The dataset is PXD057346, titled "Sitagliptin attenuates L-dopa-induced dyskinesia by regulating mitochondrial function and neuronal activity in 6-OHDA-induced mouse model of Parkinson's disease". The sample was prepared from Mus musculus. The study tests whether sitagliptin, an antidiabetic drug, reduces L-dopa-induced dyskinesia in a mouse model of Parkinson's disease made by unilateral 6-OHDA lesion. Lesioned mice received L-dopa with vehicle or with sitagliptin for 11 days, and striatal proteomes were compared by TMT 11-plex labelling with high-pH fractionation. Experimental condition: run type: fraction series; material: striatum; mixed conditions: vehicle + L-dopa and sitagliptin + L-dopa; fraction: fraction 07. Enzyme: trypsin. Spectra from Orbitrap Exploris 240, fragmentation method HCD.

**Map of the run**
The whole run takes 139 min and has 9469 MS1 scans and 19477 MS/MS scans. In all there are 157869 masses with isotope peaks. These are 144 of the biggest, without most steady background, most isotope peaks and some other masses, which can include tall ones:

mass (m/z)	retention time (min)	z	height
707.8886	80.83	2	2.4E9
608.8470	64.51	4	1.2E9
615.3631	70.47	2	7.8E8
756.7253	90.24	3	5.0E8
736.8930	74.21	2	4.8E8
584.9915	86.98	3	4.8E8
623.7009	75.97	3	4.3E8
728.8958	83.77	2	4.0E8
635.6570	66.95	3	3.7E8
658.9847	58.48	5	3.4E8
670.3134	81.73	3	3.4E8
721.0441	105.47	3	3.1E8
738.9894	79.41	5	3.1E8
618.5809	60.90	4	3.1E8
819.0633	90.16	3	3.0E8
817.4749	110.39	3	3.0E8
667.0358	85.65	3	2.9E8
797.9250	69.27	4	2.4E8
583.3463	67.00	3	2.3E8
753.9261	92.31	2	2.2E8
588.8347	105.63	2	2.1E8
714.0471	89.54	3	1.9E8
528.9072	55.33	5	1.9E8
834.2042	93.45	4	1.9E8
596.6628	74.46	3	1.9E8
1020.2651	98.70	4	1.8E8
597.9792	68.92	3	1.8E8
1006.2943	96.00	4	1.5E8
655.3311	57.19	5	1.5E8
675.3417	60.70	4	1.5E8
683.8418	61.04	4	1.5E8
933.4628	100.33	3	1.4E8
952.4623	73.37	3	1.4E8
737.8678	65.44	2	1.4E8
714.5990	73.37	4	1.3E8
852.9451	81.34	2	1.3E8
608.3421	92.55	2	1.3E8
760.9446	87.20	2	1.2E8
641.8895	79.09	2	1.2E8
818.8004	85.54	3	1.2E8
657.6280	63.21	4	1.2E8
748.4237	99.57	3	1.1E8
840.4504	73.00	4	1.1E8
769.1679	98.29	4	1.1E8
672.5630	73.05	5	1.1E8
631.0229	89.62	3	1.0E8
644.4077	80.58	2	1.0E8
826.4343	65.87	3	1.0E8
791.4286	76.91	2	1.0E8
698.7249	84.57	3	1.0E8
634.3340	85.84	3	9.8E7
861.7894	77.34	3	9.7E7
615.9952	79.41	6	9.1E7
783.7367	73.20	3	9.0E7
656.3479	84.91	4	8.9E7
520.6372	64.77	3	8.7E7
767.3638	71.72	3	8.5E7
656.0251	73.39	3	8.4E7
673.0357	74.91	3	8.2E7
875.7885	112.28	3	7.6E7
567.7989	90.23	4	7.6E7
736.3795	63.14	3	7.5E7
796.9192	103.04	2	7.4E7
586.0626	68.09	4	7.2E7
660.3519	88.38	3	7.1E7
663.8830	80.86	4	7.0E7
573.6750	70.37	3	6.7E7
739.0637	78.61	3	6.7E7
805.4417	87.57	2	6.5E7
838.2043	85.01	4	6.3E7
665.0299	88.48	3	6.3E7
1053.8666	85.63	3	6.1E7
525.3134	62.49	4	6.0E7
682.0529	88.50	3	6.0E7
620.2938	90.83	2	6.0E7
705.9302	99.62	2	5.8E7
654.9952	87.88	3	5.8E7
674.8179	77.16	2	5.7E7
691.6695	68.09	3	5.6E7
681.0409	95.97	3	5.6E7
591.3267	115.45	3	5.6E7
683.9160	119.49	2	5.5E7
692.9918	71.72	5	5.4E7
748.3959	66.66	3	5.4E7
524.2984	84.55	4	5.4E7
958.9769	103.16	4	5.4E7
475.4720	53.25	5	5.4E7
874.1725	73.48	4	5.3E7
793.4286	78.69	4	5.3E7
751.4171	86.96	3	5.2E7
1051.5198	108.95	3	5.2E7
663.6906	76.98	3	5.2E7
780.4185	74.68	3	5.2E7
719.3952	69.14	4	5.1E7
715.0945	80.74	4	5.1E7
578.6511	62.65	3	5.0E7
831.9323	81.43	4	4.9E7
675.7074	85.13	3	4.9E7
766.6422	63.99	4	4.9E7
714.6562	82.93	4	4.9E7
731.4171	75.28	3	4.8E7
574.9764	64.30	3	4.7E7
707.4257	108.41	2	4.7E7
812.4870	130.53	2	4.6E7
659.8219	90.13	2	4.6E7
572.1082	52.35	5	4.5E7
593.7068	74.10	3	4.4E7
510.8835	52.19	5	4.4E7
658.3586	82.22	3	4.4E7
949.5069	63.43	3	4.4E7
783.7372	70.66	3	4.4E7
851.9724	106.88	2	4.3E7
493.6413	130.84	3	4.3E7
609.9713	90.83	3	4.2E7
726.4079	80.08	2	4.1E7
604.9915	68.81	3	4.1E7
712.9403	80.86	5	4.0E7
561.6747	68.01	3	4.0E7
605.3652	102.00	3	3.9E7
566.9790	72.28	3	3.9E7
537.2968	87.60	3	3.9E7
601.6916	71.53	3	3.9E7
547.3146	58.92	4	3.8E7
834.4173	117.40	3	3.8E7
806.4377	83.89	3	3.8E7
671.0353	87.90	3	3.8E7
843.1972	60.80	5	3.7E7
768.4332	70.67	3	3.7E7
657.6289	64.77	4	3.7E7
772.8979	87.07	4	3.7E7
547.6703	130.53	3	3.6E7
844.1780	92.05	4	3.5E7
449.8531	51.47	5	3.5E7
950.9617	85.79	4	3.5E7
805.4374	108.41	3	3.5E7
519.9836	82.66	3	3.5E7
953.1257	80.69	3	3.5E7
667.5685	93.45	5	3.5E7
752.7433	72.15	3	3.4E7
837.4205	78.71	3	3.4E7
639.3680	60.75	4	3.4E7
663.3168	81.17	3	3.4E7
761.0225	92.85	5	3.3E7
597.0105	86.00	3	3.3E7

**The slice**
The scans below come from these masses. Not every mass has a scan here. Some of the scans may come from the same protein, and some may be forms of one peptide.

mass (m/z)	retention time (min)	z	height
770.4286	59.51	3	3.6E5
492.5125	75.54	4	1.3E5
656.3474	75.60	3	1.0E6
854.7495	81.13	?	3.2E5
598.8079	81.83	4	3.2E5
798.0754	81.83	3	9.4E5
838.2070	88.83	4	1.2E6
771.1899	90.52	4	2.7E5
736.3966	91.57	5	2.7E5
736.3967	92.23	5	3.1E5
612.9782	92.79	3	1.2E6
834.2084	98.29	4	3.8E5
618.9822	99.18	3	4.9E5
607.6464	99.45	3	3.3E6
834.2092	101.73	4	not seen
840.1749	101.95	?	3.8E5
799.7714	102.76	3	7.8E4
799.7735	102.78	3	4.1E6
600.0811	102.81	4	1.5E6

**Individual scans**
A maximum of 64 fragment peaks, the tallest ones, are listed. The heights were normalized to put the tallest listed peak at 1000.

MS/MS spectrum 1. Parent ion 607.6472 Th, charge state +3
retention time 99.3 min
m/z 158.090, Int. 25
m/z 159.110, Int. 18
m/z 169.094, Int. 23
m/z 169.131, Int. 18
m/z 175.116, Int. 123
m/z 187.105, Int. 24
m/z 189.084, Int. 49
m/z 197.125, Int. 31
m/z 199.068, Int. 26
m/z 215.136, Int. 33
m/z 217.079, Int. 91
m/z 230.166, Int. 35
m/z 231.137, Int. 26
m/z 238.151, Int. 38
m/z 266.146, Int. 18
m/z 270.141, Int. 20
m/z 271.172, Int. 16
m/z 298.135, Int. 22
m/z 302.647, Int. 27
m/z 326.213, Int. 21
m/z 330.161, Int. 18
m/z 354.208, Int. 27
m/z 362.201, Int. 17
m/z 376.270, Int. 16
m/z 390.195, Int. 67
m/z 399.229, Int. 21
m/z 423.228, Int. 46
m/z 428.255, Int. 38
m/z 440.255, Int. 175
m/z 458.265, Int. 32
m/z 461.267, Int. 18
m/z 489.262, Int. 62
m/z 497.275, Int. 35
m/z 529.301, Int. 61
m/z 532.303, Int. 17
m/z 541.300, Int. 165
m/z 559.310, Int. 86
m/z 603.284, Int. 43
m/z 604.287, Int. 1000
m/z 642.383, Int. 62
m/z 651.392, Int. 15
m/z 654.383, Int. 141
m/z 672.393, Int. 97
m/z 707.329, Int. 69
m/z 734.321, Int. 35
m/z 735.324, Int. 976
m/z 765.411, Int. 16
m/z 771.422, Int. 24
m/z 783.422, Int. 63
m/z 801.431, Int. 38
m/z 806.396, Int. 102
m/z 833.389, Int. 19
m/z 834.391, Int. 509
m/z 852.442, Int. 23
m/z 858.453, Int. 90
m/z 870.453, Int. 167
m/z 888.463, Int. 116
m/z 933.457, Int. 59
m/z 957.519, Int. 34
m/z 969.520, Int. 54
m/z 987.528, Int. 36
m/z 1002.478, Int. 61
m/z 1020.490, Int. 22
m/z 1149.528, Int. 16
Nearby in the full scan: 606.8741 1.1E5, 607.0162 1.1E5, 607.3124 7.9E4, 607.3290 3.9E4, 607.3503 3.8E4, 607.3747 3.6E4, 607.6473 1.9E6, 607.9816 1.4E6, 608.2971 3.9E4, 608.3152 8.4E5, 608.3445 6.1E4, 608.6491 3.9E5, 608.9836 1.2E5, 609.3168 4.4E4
Peptide matches:
  (tmt)-C(cam)VDMVVSELTST(-h2o)IR (75%)
  (tmt)-C(cam)VDMVVSELTS(-h2o)TIR (10%)
Protein: a variant or close relative of Dynamin-1 (Dnm1, P39053)
Assigned peaks (best match):
* 175.116 = y1 +R
* 458.265 = y4 +ST(-h2o)I
* 559.310 = y5 +T
* 672.393 = y6 +L
* 801.431 = y7 +E
* 888.463 = y8 +S
* 987.528 = y9 +V
* 390.195 = b1 +(tmt)-C(cam)
* 489.262 = b2 +V
* 604.287 = b3 +D
* 735.324 = b4 +M
* 834.391 = b5 +V
* 933.457 = b6 +V
* 1020.490 = b7 +S
* 1149.528 = b8 +E
* 158.090 = y1-17
* 271.172 = y2-17
* 354.208 = y3-17
* 440.255 = y4-18
* 541.300 = y5-18
* 654.383 = y6-18
* 783.422 = y7-18
* 870.453 = y8-18
* 969.520 = y9-18
* 1002.478 = b7-18
* 362.201 = a1
* 461.267 = a2
* 707.329 = a4
* 806.396 = a5
* 159.110 = int(VS-28)
* 169.094 = int(VS-18)
* 169.131 = int(T(-h2o)I-28)
* 187.105 = int(VS)
* 189.084 = int(TS)
* 197.125 = int(T(-h2o)I)
* 199.068 = int(SE-18)
* 215.136 = int(LT)
* 217.079 = int(SE)
* 330.161 = int(SEL)
* 230.166 = cleaved tag

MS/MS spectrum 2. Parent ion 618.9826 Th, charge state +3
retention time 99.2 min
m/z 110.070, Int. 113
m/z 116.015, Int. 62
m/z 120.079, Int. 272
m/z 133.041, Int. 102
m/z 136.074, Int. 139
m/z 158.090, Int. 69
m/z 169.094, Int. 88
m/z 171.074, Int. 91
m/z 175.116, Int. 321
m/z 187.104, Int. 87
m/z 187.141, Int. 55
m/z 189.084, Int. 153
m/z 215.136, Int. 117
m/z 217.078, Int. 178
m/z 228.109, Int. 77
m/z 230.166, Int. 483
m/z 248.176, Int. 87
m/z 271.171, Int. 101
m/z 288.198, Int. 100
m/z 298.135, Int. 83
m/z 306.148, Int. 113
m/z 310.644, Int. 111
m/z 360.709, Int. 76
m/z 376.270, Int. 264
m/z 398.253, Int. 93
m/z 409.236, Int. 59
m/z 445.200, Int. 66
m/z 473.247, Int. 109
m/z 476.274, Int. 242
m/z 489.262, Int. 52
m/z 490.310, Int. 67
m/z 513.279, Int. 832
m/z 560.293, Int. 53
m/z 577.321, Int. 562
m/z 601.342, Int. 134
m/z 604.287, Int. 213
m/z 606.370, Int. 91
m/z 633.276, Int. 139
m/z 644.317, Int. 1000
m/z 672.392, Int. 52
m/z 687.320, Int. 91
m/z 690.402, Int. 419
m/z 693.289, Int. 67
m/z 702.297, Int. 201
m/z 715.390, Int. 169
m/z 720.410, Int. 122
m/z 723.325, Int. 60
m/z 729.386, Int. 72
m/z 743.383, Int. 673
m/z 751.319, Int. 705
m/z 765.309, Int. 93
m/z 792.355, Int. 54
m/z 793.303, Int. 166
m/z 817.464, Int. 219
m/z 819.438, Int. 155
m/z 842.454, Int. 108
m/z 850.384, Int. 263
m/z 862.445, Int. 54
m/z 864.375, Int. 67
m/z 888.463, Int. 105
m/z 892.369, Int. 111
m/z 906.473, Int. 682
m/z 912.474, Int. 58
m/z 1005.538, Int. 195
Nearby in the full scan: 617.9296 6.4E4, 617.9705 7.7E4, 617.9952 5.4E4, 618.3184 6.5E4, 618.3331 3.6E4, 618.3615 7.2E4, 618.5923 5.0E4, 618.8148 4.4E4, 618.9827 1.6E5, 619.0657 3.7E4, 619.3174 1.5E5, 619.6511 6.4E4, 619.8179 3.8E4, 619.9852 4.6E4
Peptide matches:
  (tmt)-C(cam)VDM(ox)VVSELTSTIR (99%)
Protein: a variant or close relative of Dynamin-1 (Dnm1, P39053)
Assigned peaks:
* 175.116 = y1 +R
* 288.198 = y2 +I
* 476.274 = y4 +ST
* 577.321 = y5 +T
* 690.402 = y6 +L
* 819.438 = y7 +E
* 906.473 = y8 +S
* 1005.538 = y9 +V
* 489.262 = b2 +(tmt)-C(cam)V
* 604.287 = b3 +D
* 751.319 = b4 +M(ox)
* 850.384 = b5 +V
* 158.090 = y1-17
* 271.171 = y2-17
* 560.293 = y5-17
* 672.392 = y6-18
* 888.463 = y8-18
* 687.320 = b4-64
* 723.325 = a4
* 133.041 = imm C(cam)
* 230.166 = cleaved tag

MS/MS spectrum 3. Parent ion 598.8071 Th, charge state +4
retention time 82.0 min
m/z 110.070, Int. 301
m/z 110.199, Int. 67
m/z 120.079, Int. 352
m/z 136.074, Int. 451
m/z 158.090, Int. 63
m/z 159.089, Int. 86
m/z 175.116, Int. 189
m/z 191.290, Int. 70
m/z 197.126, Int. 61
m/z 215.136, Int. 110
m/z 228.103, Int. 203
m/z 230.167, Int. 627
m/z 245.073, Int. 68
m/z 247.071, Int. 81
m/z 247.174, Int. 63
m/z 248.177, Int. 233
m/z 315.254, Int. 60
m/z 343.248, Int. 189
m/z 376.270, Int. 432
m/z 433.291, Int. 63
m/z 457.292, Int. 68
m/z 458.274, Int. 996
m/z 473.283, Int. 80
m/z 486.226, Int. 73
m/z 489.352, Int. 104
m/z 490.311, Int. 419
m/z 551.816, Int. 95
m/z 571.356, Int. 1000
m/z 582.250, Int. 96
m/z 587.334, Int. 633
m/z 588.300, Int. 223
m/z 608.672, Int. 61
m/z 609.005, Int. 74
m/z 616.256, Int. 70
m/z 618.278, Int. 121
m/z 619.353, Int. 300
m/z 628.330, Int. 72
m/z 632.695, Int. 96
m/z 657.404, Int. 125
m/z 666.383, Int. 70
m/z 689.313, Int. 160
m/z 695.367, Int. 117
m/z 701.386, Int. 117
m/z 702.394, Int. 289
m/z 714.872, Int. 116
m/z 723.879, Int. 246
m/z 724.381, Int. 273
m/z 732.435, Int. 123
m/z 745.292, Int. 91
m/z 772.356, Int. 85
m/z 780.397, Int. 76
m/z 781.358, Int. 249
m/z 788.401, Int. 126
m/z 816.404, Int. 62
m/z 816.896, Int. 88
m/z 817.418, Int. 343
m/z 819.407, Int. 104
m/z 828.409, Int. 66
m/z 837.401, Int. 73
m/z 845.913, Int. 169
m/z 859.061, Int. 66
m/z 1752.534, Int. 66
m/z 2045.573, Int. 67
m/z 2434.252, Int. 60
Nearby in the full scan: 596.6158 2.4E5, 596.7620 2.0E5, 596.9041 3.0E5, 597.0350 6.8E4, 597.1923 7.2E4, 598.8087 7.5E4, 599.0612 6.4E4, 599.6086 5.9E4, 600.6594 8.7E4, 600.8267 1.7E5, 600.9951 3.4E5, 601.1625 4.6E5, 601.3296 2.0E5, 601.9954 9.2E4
Peptide matches:
  (tmt)-LDLMDEGTDARDVLENK(tmt) (99%)
Protein: Dynamin-1 (Dnm1, P39053) (or a close relative)
Assigned peaks:
* 376.270 = y1 +K(tmt)
* 490.311 = y2 +N
* 619.353 = y3 +E
* 732.435 = y4 +L
* 551.816 = y7^2 +RDV
* 587.334 = y8^2 +A
* 695.367 = y10^2 +TD
* 723.879 = y11^2 +G
* 788.401 = y12^2 +E
* 845.913 = y13^2 +D
* 343.248 = b1 +(tmt)-L
* 458.274 = b2 +D
* 571.356 = b3 +L
* 702.394 = b4 +M
* 817.418 = b5 +D
* 781.358 = b12^2
* 473.283 = y2-17
* 714.872 = y11-18^2
* 837.401 = y13-17^2
* 772.356 = b12-18^2
* 315.254 = a1
* 245.073 = int(DE)
* 247.071 = int(MD)
* 230.167 = cleaved tag
* 724.381 = y11^2 isotope

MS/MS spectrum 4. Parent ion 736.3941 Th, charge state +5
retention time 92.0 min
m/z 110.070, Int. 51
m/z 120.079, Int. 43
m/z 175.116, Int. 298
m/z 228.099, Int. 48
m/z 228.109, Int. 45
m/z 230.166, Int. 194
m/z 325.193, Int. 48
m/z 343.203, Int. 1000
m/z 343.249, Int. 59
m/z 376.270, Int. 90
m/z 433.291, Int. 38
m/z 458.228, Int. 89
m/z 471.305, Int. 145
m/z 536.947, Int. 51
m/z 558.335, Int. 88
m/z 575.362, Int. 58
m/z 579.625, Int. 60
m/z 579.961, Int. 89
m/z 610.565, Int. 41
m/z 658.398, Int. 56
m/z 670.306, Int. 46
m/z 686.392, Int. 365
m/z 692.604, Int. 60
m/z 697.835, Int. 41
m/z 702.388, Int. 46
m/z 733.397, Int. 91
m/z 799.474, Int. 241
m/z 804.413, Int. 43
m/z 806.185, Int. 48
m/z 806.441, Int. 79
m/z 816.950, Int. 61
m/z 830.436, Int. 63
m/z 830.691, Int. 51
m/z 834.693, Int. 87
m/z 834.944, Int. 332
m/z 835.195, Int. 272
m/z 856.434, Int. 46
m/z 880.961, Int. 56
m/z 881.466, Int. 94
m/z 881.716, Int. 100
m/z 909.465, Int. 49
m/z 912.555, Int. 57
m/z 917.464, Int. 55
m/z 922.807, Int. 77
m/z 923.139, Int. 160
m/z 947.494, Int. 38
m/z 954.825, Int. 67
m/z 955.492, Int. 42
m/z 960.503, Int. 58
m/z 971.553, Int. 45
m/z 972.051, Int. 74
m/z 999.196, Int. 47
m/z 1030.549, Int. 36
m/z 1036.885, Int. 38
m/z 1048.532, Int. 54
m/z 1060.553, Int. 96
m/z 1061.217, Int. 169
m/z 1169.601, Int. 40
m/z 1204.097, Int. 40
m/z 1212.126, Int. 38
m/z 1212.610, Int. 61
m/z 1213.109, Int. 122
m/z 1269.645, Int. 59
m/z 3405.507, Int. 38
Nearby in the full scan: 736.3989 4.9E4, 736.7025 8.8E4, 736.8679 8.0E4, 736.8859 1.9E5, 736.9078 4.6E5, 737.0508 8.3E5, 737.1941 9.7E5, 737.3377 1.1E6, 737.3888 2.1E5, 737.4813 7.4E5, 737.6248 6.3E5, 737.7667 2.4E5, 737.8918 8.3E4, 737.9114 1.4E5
Peptide matches:
  (tmt)-LQSQLLSIEK(tmt)EVDEYK(tmt)NFRPDDPAR (90%)
Protein: Dynamin-1 (Dnm1, P39053)
Assigned peaks:
* 175.116 = y1 +R
* 343.203 = y3 +PA
* 458.228 = y4 +D
* 670.306 = y6 +PD
* 804.413 = y11^2
* 579.625 = y12^3 +E
* 922.807 = y19^3
* 960.503 = y20^3 +L
* 343.249 = b1 +(tmt)-L
* 471.305 = b2 +Q
* 558.335 = b3 +S
* 686.392 = b4 +Q
* 799.474 = b5 +L
* 912.555 = b6 +L
* 971.553 = b13^2
* 325.193 = y3-18
* 658.398 = a4
* 120.079 = imm F
* 230.166 = cleaved tag
* 579.961 = y12^3 isotope
* 923.139 = y19^3 isotope
* 972.051 = b13^2 isotope

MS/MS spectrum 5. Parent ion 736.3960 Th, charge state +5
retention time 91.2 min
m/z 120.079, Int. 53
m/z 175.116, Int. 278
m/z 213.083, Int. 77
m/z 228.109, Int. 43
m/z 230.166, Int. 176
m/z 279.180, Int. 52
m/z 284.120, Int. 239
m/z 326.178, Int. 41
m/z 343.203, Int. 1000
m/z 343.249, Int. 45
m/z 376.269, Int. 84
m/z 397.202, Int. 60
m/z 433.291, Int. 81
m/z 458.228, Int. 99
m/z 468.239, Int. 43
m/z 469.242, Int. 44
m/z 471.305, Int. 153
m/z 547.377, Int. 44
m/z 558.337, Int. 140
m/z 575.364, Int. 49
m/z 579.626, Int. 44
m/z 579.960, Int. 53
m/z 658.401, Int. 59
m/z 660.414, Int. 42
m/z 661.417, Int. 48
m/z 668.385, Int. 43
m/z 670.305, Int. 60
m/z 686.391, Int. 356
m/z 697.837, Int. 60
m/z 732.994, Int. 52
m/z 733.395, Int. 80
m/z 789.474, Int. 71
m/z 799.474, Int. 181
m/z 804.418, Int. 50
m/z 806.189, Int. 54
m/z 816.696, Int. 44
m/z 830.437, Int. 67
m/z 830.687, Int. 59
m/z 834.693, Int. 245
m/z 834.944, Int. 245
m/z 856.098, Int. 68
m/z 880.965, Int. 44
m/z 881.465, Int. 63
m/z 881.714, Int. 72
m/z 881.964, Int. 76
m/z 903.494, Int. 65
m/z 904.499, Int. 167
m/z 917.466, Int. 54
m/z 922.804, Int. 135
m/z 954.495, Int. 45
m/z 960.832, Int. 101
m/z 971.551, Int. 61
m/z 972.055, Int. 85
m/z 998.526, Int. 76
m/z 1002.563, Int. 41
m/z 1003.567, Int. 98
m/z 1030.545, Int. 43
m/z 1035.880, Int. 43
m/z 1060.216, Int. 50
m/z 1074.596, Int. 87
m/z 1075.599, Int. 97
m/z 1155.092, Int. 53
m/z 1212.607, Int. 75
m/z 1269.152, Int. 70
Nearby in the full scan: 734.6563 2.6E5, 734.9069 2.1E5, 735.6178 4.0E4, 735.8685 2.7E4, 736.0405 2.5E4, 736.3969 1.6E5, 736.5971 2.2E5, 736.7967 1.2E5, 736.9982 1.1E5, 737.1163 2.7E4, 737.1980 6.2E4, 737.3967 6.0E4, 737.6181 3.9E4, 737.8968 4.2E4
Same precursor as scan 4. The peaks in common include scan 4's b13^2, y1, y3, y4, y6, y11^2, y12^3 and y19^3.
Peptide matches:
  (tmt)-LQSQLLSIEK(tmt)EVDEYK(tmt)NFRPDDPAR (99%)
Protein: Dynamin-1 (Dnm1, P39053)
Assigned peaks:
* 175.116 = y1 +R
* 343.203 = y3 +PA
* 458.228 = y4 +D
* 670.305 = y6 +PD
* 804.418 = y11^2
* 579.626 = y12^3 +E
* 856.098 = y17^3
* 922.804 = y19^3 +SI
* 343.249 = b1 +(tmt)-L
* 471.305 = b2 +Q
* 558.337 = b3 +S
* 686.391 = b4 +Q
* 799.474 = b5 +L
* 971.551 = b13^2
* 326.178 = y3-17
* 668.385 = b4-18
* 658.401 = a4
* 732.994 = p-17^5
* 213.083 = int(PD)
* 284.120 = int(DPA)
* 120.079 = imm F
* 230.166 = cleaved tag
* 579.960 = y12^3 isotope
* 972.055 = b13^2 isotope

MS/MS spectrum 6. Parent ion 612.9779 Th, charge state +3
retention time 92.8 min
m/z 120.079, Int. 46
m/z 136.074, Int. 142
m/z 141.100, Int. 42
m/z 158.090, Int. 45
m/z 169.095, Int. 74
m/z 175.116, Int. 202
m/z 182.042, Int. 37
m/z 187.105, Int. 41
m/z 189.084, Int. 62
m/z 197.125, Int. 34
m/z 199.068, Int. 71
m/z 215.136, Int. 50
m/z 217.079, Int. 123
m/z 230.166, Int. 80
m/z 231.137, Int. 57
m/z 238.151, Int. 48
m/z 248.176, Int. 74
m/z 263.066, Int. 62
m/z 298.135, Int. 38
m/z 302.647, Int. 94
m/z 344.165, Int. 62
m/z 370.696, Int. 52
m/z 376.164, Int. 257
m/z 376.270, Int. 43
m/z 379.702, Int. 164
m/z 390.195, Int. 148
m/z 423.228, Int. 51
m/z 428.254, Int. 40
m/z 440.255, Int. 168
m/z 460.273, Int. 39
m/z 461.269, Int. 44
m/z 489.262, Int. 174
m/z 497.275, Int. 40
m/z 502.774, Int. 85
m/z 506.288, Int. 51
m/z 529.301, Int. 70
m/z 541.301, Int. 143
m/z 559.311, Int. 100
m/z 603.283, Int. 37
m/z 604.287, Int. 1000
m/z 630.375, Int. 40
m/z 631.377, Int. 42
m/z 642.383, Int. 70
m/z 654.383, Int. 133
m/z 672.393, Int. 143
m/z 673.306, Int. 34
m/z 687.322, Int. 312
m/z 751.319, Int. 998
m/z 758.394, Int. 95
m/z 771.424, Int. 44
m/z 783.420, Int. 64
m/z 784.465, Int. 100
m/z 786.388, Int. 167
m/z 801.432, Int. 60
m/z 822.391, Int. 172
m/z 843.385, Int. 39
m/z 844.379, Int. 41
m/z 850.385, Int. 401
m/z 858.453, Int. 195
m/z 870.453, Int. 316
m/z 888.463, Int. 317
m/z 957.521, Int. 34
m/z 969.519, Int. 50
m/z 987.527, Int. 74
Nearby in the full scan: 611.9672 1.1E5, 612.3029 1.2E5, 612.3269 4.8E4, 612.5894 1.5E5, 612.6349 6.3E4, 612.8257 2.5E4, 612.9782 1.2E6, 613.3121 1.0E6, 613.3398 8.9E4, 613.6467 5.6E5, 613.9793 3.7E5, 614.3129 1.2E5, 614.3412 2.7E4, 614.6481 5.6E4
Peptide matches:
  (tmt)-C(cam)VDM(ox)VVSELTS(-h2o)TIR (40%)
  (tmt)-C(cam)VDM(ox)VVSELTST(-h2o)IR (35%)
  (tmt)-C(cam)VDM(ox)VVSELT(-h2o)STIR (15%)
Protein: a variant or close relative of Dynamin-1 (Dnm1, P39053)
Assigned peaks (best match):
* 175.116 = y1 +R
* 559.311 = y5
* 672.393 = y6 +L
* 801.432 = y7 +E
* 888.463 = y8 +S
* 987.527 = y9 +V
* 390.195 = b1 +(tmt)-C(cam)
* 489.262 = b2 +V
* 604.287 = b3 +D
* 751.319 = b4 +M(ox)
* 850.385 = b5 +V
* 158.090 = y1-17
* 440.255 = y4-18
* 541.301 = y5-18
* 654.383 = y6-18
* 783.420 = y7-18
* 870.453 = y8-18
* 969.519 = y9-18
* 687.322 = b4-64
* 786.388 = b5-64
* 461.269 = a2
* 822.391 = a5
* 169.095 = int(VS-18)
* 187.105 = int(VS)
* 189.084 = int(SE-28)
* 197.125 = int(LT-18)
* 199.068 = int(SE-18)
* 215.136 = int(LT)
* 217.079 = int(SE)
* 263.066 = int(DM(ox))
* 230.166 = cleaved tag

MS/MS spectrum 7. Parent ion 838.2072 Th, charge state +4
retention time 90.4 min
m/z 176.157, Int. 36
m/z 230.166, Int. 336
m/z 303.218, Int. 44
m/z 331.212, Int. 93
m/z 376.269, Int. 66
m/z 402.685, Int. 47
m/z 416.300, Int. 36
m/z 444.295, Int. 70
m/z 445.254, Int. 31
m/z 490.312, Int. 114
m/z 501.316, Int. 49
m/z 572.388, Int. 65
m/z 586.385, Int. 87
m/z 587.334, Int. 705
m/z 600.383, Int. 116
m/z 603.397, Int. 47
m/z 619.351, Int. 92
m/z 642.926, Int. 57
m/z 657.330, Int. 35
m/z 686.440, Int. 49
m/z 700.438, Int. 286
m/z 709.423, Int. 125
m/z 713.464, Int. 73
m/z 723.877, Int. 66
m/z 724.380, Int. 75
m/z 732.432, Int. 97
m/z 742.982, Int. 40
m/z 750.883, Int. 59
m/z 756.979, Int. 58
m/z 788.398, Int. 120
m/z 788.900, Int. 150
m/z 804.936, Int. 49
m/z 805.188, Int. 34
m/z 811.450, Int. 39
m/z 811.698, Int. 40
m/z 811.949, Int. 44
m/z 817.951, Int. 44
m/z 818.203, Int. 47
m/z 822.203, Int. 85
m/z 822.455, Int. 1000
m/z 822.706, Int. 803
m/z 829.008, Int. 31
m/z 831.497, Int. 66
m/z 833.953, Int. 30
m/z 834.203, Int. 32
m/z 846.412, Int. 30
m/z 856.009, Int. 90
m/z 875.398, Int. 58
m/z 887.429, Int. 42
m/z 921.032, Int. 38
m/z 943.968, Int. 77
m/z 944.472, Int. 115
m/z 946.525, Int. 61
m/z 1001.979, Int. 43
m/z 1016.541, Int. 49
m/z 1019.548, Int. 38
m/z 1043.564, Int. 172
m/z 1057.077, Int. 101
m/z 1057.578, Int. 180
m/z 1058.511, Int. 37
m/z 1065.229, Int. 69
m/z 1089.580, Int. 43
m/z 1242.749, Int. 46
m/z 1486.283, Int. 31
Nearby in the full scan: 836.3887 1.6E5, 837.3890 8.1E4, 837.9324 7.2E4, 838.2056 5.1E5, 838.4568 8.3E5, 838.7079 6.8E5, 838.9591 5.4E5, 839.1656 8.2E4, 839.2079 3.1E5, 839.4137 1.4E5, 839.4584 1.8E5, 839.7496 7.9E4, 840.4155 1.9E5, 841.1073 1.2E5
Compared with scan 3, this peptide measures about 957.60 Da heavier. Shared peaks include that scan's y1, y2, y3, y4, y8^2, y11^2 and y12^2.
Peptide matches:
  (tmt)-TIGVITK(tmt)LDLM(ox)DEGTDARDVLENK(tmt) (99%)
Protein: Dynamin-1 (Dnm1, P39053) (or a close relative)
Assigned peaks:
* 376.269 = y1 +K(tmt)
* 490.312 = y2 +N
* 619.351 = y3 +E
* 732.432 = y4 +L
* 831.497 = y5 +V
* 946.525 = y6 +D
* 587.334 = y8^2 +AR
* 723.877 = y11^2 +GTD
* 788.398 = y12^2 +E
* 331.212 = b1 +(tmt)-T
* 444.295 = b2 +I
* 501.316 = b3 +G
* 600.383 = b4 +V
* 713.464 = b5 +I
* 586.385 = b7^2 +TK(tmt)
* 642.926 = b8^2 +L
* 700.438 = b9^2 +D
* 756.979 = b10^2 +L
* 303.218 = a1
* 416.300 = a2
* 572.388 = a4
* 822.203 = p-64^4
* 833.953 = p-17^4
* 230.166 = cleaved tag
* 724.380 = y11^2 isotope
* 788.900 = y12^2 isotope
* 834.203 = p-17^4 isotope

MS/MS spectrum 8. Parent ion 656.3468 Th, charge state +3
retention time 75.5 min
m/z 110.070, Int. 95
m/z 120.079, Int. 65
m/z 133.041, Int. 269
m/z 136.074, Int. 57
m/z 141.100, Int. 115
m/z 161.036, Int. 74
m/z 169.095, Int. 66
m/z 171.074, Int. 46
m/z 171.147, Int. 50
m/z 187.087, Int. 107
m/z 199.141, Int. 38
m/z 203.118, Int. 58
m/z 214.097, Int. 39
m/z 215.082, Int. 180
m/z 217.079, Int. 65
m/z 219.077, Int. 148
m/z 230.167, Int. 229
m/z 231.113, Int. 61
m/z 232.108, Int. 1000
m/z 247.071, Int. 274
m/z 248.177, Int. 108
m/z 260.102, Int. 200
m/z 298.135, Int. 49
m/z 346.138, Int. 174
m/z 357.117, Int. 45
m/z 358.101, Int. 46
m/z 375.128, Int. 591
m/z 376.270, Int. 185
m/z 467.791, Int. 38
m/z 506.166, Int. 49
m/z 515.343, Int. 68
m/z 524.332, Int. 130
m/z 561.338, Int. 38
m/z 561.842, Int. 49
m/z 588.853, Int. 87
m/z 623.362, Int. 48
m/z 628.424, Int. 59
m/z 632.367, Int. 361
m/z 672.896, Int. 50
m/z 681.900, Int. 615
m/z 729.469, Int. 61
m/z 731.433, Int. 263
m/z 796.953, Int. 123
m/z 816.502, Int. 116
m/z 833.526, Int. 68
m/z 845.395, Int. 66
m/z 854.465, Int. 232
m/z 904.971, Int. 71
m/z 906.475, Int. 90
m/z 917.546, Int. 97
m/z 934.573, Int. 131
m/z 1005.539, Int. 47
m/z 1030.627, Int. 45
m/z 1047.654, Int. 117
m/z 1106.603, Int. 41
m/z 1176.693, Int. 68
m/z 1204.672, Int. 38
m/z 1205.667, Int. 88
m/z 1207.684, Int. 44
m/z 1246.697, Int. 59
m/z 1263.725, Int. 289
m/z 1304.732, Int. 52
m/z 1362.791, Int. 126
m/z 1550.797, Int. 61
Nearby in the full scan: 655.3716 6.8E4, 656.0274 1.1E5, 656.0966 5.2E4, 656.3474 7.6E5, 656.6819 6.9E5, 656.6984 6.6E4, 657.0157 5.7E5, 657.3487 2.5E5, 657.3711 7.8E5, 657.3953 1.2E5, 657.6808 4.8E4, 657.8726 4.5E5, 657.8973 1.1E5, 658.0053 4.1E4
Peptide matches:
  C(cam)VDMVVSELTSTIRK(tmt) (99%)
Protein: a variant or close relative of Dynamin-1 (Dnm1, P39053)
Assigned peaks:
* 376.270 = y1 +K(tmt)
* 833.526 = y5
* 934.573 = y6 +T
* 467.791 = y6^2
* 1047.654 = y7 +L
* 524.332 = y7^2
* 1176.693 = y8 +E
* 588.853 = y8^2
* 1263.725 = y9 +S
* 632.367 = y9^2
* 1362.791 = y10 +V
* 681.900 = y10^2
* 731.433 = y11^2 +V
* 796.953 = y12^2 +M
* 854.465 = y13^2 +D
* 260.102 = b2 +C(cam)V
* 375.128 = b3 +D
* 506.166 = b4 +M
* 515.343 = y2-17
* 628.424 = y3-17
* 729.469 = y4-17
* 816.502 = y5-17
* 917.546 = y6-17
* 1030.627 = y7-17
* 1246.697 = y9-17
* 623.362 = y9-18^2
* 672.896 = y10-18^2
* 357.117 = b3-18
* 133.041 = a1
* 232.108 = a2
* 171.147 = int(VV-28)
* 199.141 = int(VV)
* 203.118 = int(MV-28)
* 217.079 = int(SE)
* 219.077 = int(DM-28)
* 231.113 = int(MV)
* 247.071 = int(DM)
* 346.138 = int(VDM)
* 230.167 = cleaved tag

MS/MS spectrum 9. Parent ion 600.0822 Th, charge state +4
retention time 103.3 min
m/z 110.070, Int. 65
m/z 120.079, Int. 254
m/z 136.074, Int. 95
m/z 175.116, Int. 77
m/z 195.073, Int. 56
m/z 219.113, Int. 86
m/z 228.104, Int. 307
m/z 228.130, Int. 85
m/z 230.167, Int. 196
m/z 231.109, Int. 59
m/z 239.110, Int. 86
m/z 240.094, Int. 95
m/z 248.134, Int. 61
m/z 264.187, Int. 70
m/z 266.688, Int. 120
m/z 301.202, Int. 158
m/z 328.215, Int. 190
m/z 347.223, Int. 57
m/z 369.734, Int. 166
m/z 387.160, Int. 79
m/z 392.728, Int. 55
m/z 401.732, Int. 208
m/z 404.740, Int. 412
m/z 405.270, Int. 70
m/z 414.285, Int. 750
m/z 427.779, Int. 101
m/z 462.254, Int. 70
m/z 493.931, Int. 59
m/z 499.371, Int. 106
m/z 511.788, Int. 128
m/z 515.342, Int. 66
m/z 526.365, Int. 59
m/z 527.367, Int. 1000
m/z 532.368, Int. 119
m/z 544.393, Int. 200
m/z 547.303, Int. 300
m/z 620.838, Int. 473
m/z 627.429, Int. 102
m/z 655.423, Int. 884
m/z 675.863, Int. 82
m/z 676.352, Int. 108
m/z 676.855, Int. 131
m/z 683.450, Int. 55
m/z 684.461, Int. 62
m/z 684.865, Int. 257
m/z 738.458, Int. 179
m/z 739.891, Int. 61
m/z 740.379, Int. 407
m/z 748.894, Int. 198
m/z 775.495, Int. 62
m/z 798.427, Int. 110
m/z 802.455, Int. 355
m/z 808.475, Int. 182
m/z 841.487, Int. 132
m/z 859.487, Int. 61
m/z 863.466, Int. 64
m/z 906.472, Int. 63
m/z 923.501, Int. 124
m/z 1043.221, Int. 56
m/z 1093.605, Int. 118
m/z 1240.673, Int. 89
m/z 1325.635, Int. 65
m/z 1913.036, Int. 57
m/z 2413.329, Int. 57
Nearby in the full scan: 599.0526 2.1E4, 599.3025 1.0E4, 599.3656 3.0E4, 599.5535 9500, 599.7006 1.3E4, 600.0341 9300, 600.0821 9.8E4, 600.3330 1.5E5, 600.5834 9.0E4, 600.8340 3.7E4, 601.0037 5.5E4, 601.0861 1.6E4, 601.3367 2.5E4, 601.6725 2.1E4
Peptide matches:
  (tmt)-ALLQM(ox)VQQFAVDFEK(tmt)R (99%)
Protein: Dynamin-1 (Dnm1, P39053) (or a close relative)
Assigned peaks:
* 175.116 = y1 +R
* 532.368 = y2 +K(tmt)
* 266.688 = y2^2
* 808.475 = y4 +FE
* 404.740 = y4^2
* 923.501 = y5 +D
* 462.254 = y5^2
* 511.788 = y6^2 +V
* 1093.605 = y7 +A
* 547.303 = y7^2
* 1240.673 = y8 +F
* 620.838 = y8^2
* 684.865 = y9^2 +Q
* 748.894 = y10^2 +Q
* 798.427 = y11^2 +V
* 301.202 = b1 +(tmt)-A
* 414.285 = b2 +L
* 527.367 = b3 +L
* 655.423 = b4 +Q
* 802.455 = b5 +M(ox)
* 515.342 = y2-17
* 906.472 = y5-17
* 675.863 = y9-18^2
* 676.352 = y9-17^2
* 739.891 = y10-18^2
* 740.379 = y10-17^2
* 738.458 = b5-64
* 499.371 = a3
* 627.429 = a4
* 228.130 = int(VQ)
* 120.079 = imm F
* 230.167 = cleaved tag
* 676.855 = y9-17^2 isotope

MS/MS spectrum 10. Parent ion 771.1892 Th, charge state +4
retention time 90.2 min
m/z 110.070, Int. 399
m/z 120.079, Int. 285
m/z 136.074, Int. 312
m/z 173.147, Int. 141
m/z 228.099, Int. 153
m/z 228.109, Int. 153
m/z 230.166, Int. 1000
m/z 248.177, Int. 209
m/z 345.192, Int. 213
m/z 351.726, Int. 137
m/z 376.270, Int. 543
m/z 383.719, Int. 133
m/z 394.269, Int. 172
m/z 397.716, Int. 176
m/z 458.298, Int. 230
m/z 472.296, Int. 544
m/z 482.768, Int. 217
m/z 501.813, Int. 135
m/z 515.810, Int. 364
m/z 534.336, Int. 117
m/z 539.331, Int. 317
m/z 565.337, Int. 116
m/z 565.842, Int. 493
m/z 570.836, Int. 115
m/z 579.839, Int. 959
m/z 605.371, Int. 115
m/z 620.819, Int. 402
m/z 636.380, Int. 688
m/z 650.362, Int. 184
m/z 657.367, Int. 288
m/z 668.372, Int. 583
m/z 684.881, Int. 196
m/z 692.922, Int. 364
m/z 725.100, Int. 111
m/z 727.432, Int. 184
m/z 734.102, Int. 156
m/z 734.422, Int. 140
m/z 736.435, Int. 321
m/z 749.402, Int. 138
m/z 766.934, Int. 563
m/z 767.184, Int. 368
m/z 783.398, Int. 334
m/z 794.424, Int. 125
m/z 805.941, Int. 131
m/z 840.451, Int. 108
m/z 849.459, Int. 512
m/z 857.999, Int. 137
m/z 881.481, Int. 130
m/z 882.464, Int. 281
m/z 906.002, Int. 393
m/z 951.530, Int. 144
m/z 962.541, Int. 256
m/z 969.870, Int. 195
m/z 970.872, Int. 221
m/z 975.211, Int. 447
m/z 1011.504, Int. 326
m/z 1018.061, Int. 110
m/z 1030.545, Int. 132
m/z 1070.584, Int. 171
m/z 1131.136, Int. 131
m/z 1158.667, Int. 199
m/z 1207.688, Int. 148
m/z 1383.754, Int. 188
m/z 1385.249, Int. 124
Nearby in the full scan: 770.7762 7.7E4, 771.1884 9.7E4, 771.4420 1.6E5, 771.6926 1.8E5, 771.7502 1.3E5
Peptide matches:
  (tmt)-N(deam)K(tmt)LQSQLLSIEK(tmt)EVDEYK(tmt) (99%)
Protein: Dynamin-1 (Dnm1, P39053)
Assigned peaks:
* 376.270 = y1 +K(tmt)
* 539.331 = y2 +Y
* 668.372 = y3 +E
* 783.398 = y4 +D
* 882.464 = y5 +V
* 1011.504 = y6 +E
* 684.881 = y7^2 +K(tmt)
* 749.402 = y8^2 +E
* 805.941 = y9^2 +I
* 849.459 = y10^2 +S
* 906.002 = y11^2 +L
* 962.541 = y12^2 +L
* 345.192 = b1 +(tmt)-N(deam)
* 351.726 = b2^2 +K(tmt)
* 472.296 = b4^2 +LQ
* 515.810 = b5^2 +S
* 1158.667 = b6 +Q
* 579.839 = b6^2
* 636.380 = b7^2 +L
* 692.922 = b8^2 +L
* 736.435 = b9^2 +S
* 734.102 = b13^3
* 1207.688 = b15^2 +VD
* 650.362 = y3-18
* 840.451 = y10-18^2
* 1018.061 = y13-17^2
* 570.836 = b6-18^2
* 727.432 = b9-18^2
* 766.934 = p-17^4
* 136.074 = imm Y
* 230.166 = cleaved tag
* 767.184 = p-17^4 isotope

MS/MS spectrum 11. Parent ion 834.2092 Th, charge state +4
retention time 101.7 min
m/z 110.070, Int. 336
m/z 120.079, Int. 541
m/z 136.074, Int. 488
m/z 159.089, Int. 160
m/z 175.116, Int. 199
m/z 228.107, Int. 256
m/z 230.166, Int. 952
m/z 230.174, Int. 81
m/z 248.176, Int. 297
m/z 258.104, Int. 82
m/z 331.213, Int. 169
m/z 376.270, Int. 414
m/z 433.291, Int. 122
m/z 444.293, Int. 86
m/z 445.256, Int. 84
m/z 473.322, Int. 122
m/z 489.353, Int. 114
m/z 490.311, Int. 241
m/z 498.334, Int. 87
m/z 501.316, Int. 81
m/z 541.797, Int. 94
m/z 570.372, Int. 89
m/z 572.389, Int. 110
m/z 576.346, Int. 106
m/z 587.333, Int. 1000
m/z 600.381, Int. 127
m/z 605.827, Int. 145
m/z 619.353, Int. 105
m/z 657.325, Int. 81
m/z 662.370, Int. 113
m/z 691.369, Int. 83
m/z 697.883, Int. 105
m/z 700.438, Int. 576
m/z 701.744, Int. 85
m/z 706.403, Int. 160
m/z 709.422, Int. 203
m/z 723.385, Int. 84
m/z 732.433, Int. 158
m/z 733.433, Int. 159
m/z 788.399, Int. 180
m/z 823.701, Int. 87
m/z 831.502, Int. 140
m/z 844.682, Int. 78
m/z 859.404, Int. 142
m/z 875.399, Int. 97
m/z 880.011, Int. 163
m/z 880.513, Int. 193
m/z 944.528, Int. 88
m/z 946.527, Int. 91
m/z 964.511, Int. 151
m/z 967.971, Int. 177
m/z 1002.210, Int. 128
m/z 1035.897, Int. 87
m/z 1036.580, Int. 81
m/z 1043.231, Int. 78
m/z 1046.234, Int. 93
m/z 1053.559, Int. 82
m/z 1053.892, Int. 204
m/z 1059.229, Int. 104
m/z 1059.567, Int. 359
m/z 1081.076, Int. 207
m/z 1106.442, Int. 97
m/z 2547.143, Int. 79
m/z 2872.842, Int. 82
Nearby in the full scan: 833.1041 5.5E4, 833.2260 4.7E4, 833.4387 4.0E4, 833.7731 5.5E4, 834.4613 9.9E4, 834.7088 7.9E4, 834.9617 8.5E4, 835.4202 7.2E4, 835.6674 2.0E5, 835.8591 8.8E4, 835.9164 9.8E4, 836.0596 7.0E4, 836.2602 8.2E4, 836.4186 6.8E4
Relative to scan 7, the neutral mass is about 15.99 Da lighter. Recurring here: scan 7's y1, y2, y3, y4, y5, y6, y8^2 and y12^2.
Peptide matches:
  (tmt)-TIGVITK(tmt)LDLMDEGTDARDVLENK(tmt) (99%)
Protein: Dynamin-1 (Dnm1, P39053) (or a close relative)
Assigned peaks:
* 376.270 = y1 +K(tmt)
* 490.311 = y2 +N
* 619.353 = y3 +E
* 732.433 = y4 +L
* 831.502 = y5 +V
* 946.527 = y6 +D
* 587.333 = y8^2 +AR
* 788.399 = y12^2
* 967.971 = y15^2 +LMD
* 723.385 = y22^4
* 331.213 = b1 +(tmt)-T
* 444.293 = b2 +I
* 501.316 = b3 +G
* 600.381 = b4 +V
* 700.438 = b9^2
* 880.011 = b12^2 +LMD
* 944.528 = b13^2 +E
* 1081.076 = b16^2 +GTD
* 473.322 = a3
* 572.389 = a4
* 230.166 = cleaved tag
* 880.513 = b12^2 isotope

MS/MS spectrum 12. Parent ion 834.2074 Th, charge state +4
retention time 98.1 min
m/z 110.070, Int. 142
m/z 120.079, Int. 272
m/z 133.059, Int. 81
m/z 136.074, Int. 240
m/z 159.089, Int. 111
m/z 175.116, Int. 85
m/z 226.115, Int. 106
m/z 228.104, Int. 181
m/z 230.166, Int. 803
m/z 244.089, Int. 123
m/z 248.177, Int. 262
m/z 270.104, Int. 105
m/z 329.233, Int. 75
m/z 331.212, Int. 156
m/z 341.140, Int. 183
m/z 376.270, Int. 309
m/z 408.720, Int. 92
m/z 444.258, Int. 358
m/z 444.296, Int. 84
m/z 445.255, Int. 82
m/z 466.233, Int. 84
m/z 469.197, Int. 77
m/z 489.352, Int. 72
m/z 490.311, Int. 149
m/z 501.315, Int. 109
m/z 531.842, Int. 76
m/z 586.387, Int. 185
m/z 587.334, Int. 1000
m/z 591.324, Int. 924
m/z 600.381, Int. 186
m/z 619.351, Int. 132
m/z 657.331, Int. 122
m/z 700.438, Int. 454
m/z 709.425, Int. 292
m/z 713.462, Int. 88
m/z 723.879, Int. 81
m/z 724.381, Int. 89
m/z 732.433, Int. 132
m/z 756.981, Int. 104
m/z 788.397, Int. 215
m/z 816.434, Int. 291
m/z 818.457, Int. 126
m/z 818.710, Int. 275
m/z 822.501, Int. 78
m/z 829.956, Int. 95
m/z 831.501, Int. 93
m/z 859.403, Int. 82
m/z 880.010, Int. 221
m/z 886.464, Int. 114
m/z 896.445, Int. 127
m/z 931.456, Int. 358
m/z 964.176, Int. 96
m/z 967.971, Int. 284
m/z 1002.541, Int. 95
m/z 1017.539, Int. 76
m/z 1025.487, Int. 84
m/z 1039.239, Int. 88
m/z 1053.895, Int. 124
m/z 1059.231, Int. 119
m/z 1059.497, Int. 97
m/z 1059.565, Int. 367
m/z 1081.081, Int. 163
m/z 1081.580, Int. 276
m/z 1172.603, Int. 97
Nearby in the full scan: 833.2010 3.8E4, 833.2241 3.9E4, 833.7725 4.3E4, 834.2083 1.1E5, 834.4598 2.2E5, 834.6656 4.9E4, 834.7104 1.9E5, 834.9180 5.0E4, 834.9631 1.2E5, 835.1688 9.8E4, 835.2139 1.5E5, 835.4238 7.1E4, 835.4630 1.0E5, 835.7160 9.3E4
The same precursor as scan 11, but 4 min earlier. Shared peaks include that scan's y1, y2, y3, y4, y5, y8^2, y12^2 and y15^2.
Peptide matches:
  (tmt)-TIGVITK(tmt)LDLMDEGTDARDVLENK(tmt) (99%)
Protein: Dynamin-1 (Dnm1, P39053) (or a close relative)
Assigned peaks:
* 376.270 = y1 +K(tmt)
* 490.311 = y2 +N
* 619.351 = y3 +E
* 732.433 = y4 +L
* 831.501 = y5 +V
* 587.334 = y8^2 +ARD
* 723.879 = y11^2 +GTD
* 788.397 = y12^2 +E
* 967.971 = y15^2 +LMD
* 1025.487 = y16^2 +D
* 964.176 = y22^3
* 331.212 = b1 +(tmt)-T
* 444.296 = b2 +I
* 501.315 = b3 +G
* 600.381 = b4 +V
* 713.462 = b5 +I
* 586.387 = b7^2 +TK(tmt)
* 700.438 = b9^2 +LD
* 756.981 = b10^2 +L
* 822.501 = b11^2 +M
* 880.010 = b12^2 +D
* 1081.081 = b16^2
* 829.956 = p-17^4
* 230.166 = cleaved tag
* 724.381 = y11^2 isotope
* 1081.580 = b16^2 isotope

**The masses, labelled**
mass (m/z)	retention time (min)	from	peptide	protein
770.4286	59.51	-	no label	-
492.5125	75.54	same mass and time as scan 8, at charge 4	C(cam)VDMVVSELTSTIRK(tmt)	a variant or close relative of Dnm1
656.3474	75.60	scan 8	C(cam)VDMVVSELTSTIRK(tmt)	a variant or close relative of Dnm1
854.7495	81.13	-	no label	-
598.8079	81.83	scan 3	(tmt)-LDLMDEGTDARDVLENK(tmt)	Dnm1 (or a close relative)
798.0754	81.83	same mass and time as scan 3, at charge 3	(tmt)-LDLMDEGTDARDVLENK(tmt)	Dnm1 (or a close relative)
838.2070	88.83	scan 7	(tmt)-TIGVITK(tmt)LDLM(ox)DEGTDARDVLENK(tmt)	Dnm1 (or a close relative)
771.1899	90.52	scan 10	(tmt)-N(deam)K(tmt)LQSQLLSIEK(tmt)EVDEYK(tmt)	Dnm1
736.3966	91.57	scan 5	(tmt)-LQSQLLSIEK(tmt)EVDEYK(tmt)NFRPDDPAR	Dnm1
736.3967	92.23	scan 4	(tmt)-LQSQLLSIEK(tmt)EVDEYK(tmt)NFRPDDPAR	Dnm1
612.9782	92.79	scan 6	(tmt)-C(cam)VDM(ox)VVSELTS(-h2o)TIR (site uncertain)	a variant or close relative of Dnm1
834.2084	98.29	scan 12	(tmt)-TIGVITK(tmt)LDLMDEGTDARDVLENK(tmt)	Dnm1 (or a close relative)
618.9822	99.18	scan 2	(tmt)-C(cam)VDM(ox)VVSELTSTIR	a variant or close relative of Dnm1
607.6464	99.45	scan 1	(tmt)-C(cam)VDMVVSELTST(-h2o)IR (site uncertain)	a variant or close relative of Dnm1
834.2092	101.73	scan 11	(tmt)-TIGVITK(tmt)LDLMDEGTDARDVLENK(tmt)	Dnm1 (or a close relative)
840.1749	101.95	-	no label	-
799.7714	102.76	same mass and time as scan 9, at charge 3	(tmt)-ALLQM(ox)VQQFAVDFEK(tmt)R	Dnm1 (or a close relative)
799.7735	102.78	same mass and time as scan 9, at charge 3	(tmt)-ALLQM(ox)VQQFAVDFEK(tmt)R	Dnm1 (or a close relative)
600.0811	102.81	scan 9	(tmt)-ALLQM(ox)VQQFAVDFEK(tmt)R	Dnm1 (or a close relative)

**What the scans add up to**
- Scans 1, 2, 3, 4, 5, 6, 7, 8, 9, 10, 11 and 12: 7 peptides of Dynamin-1 (Dnm1, P39053) or of its close relatives.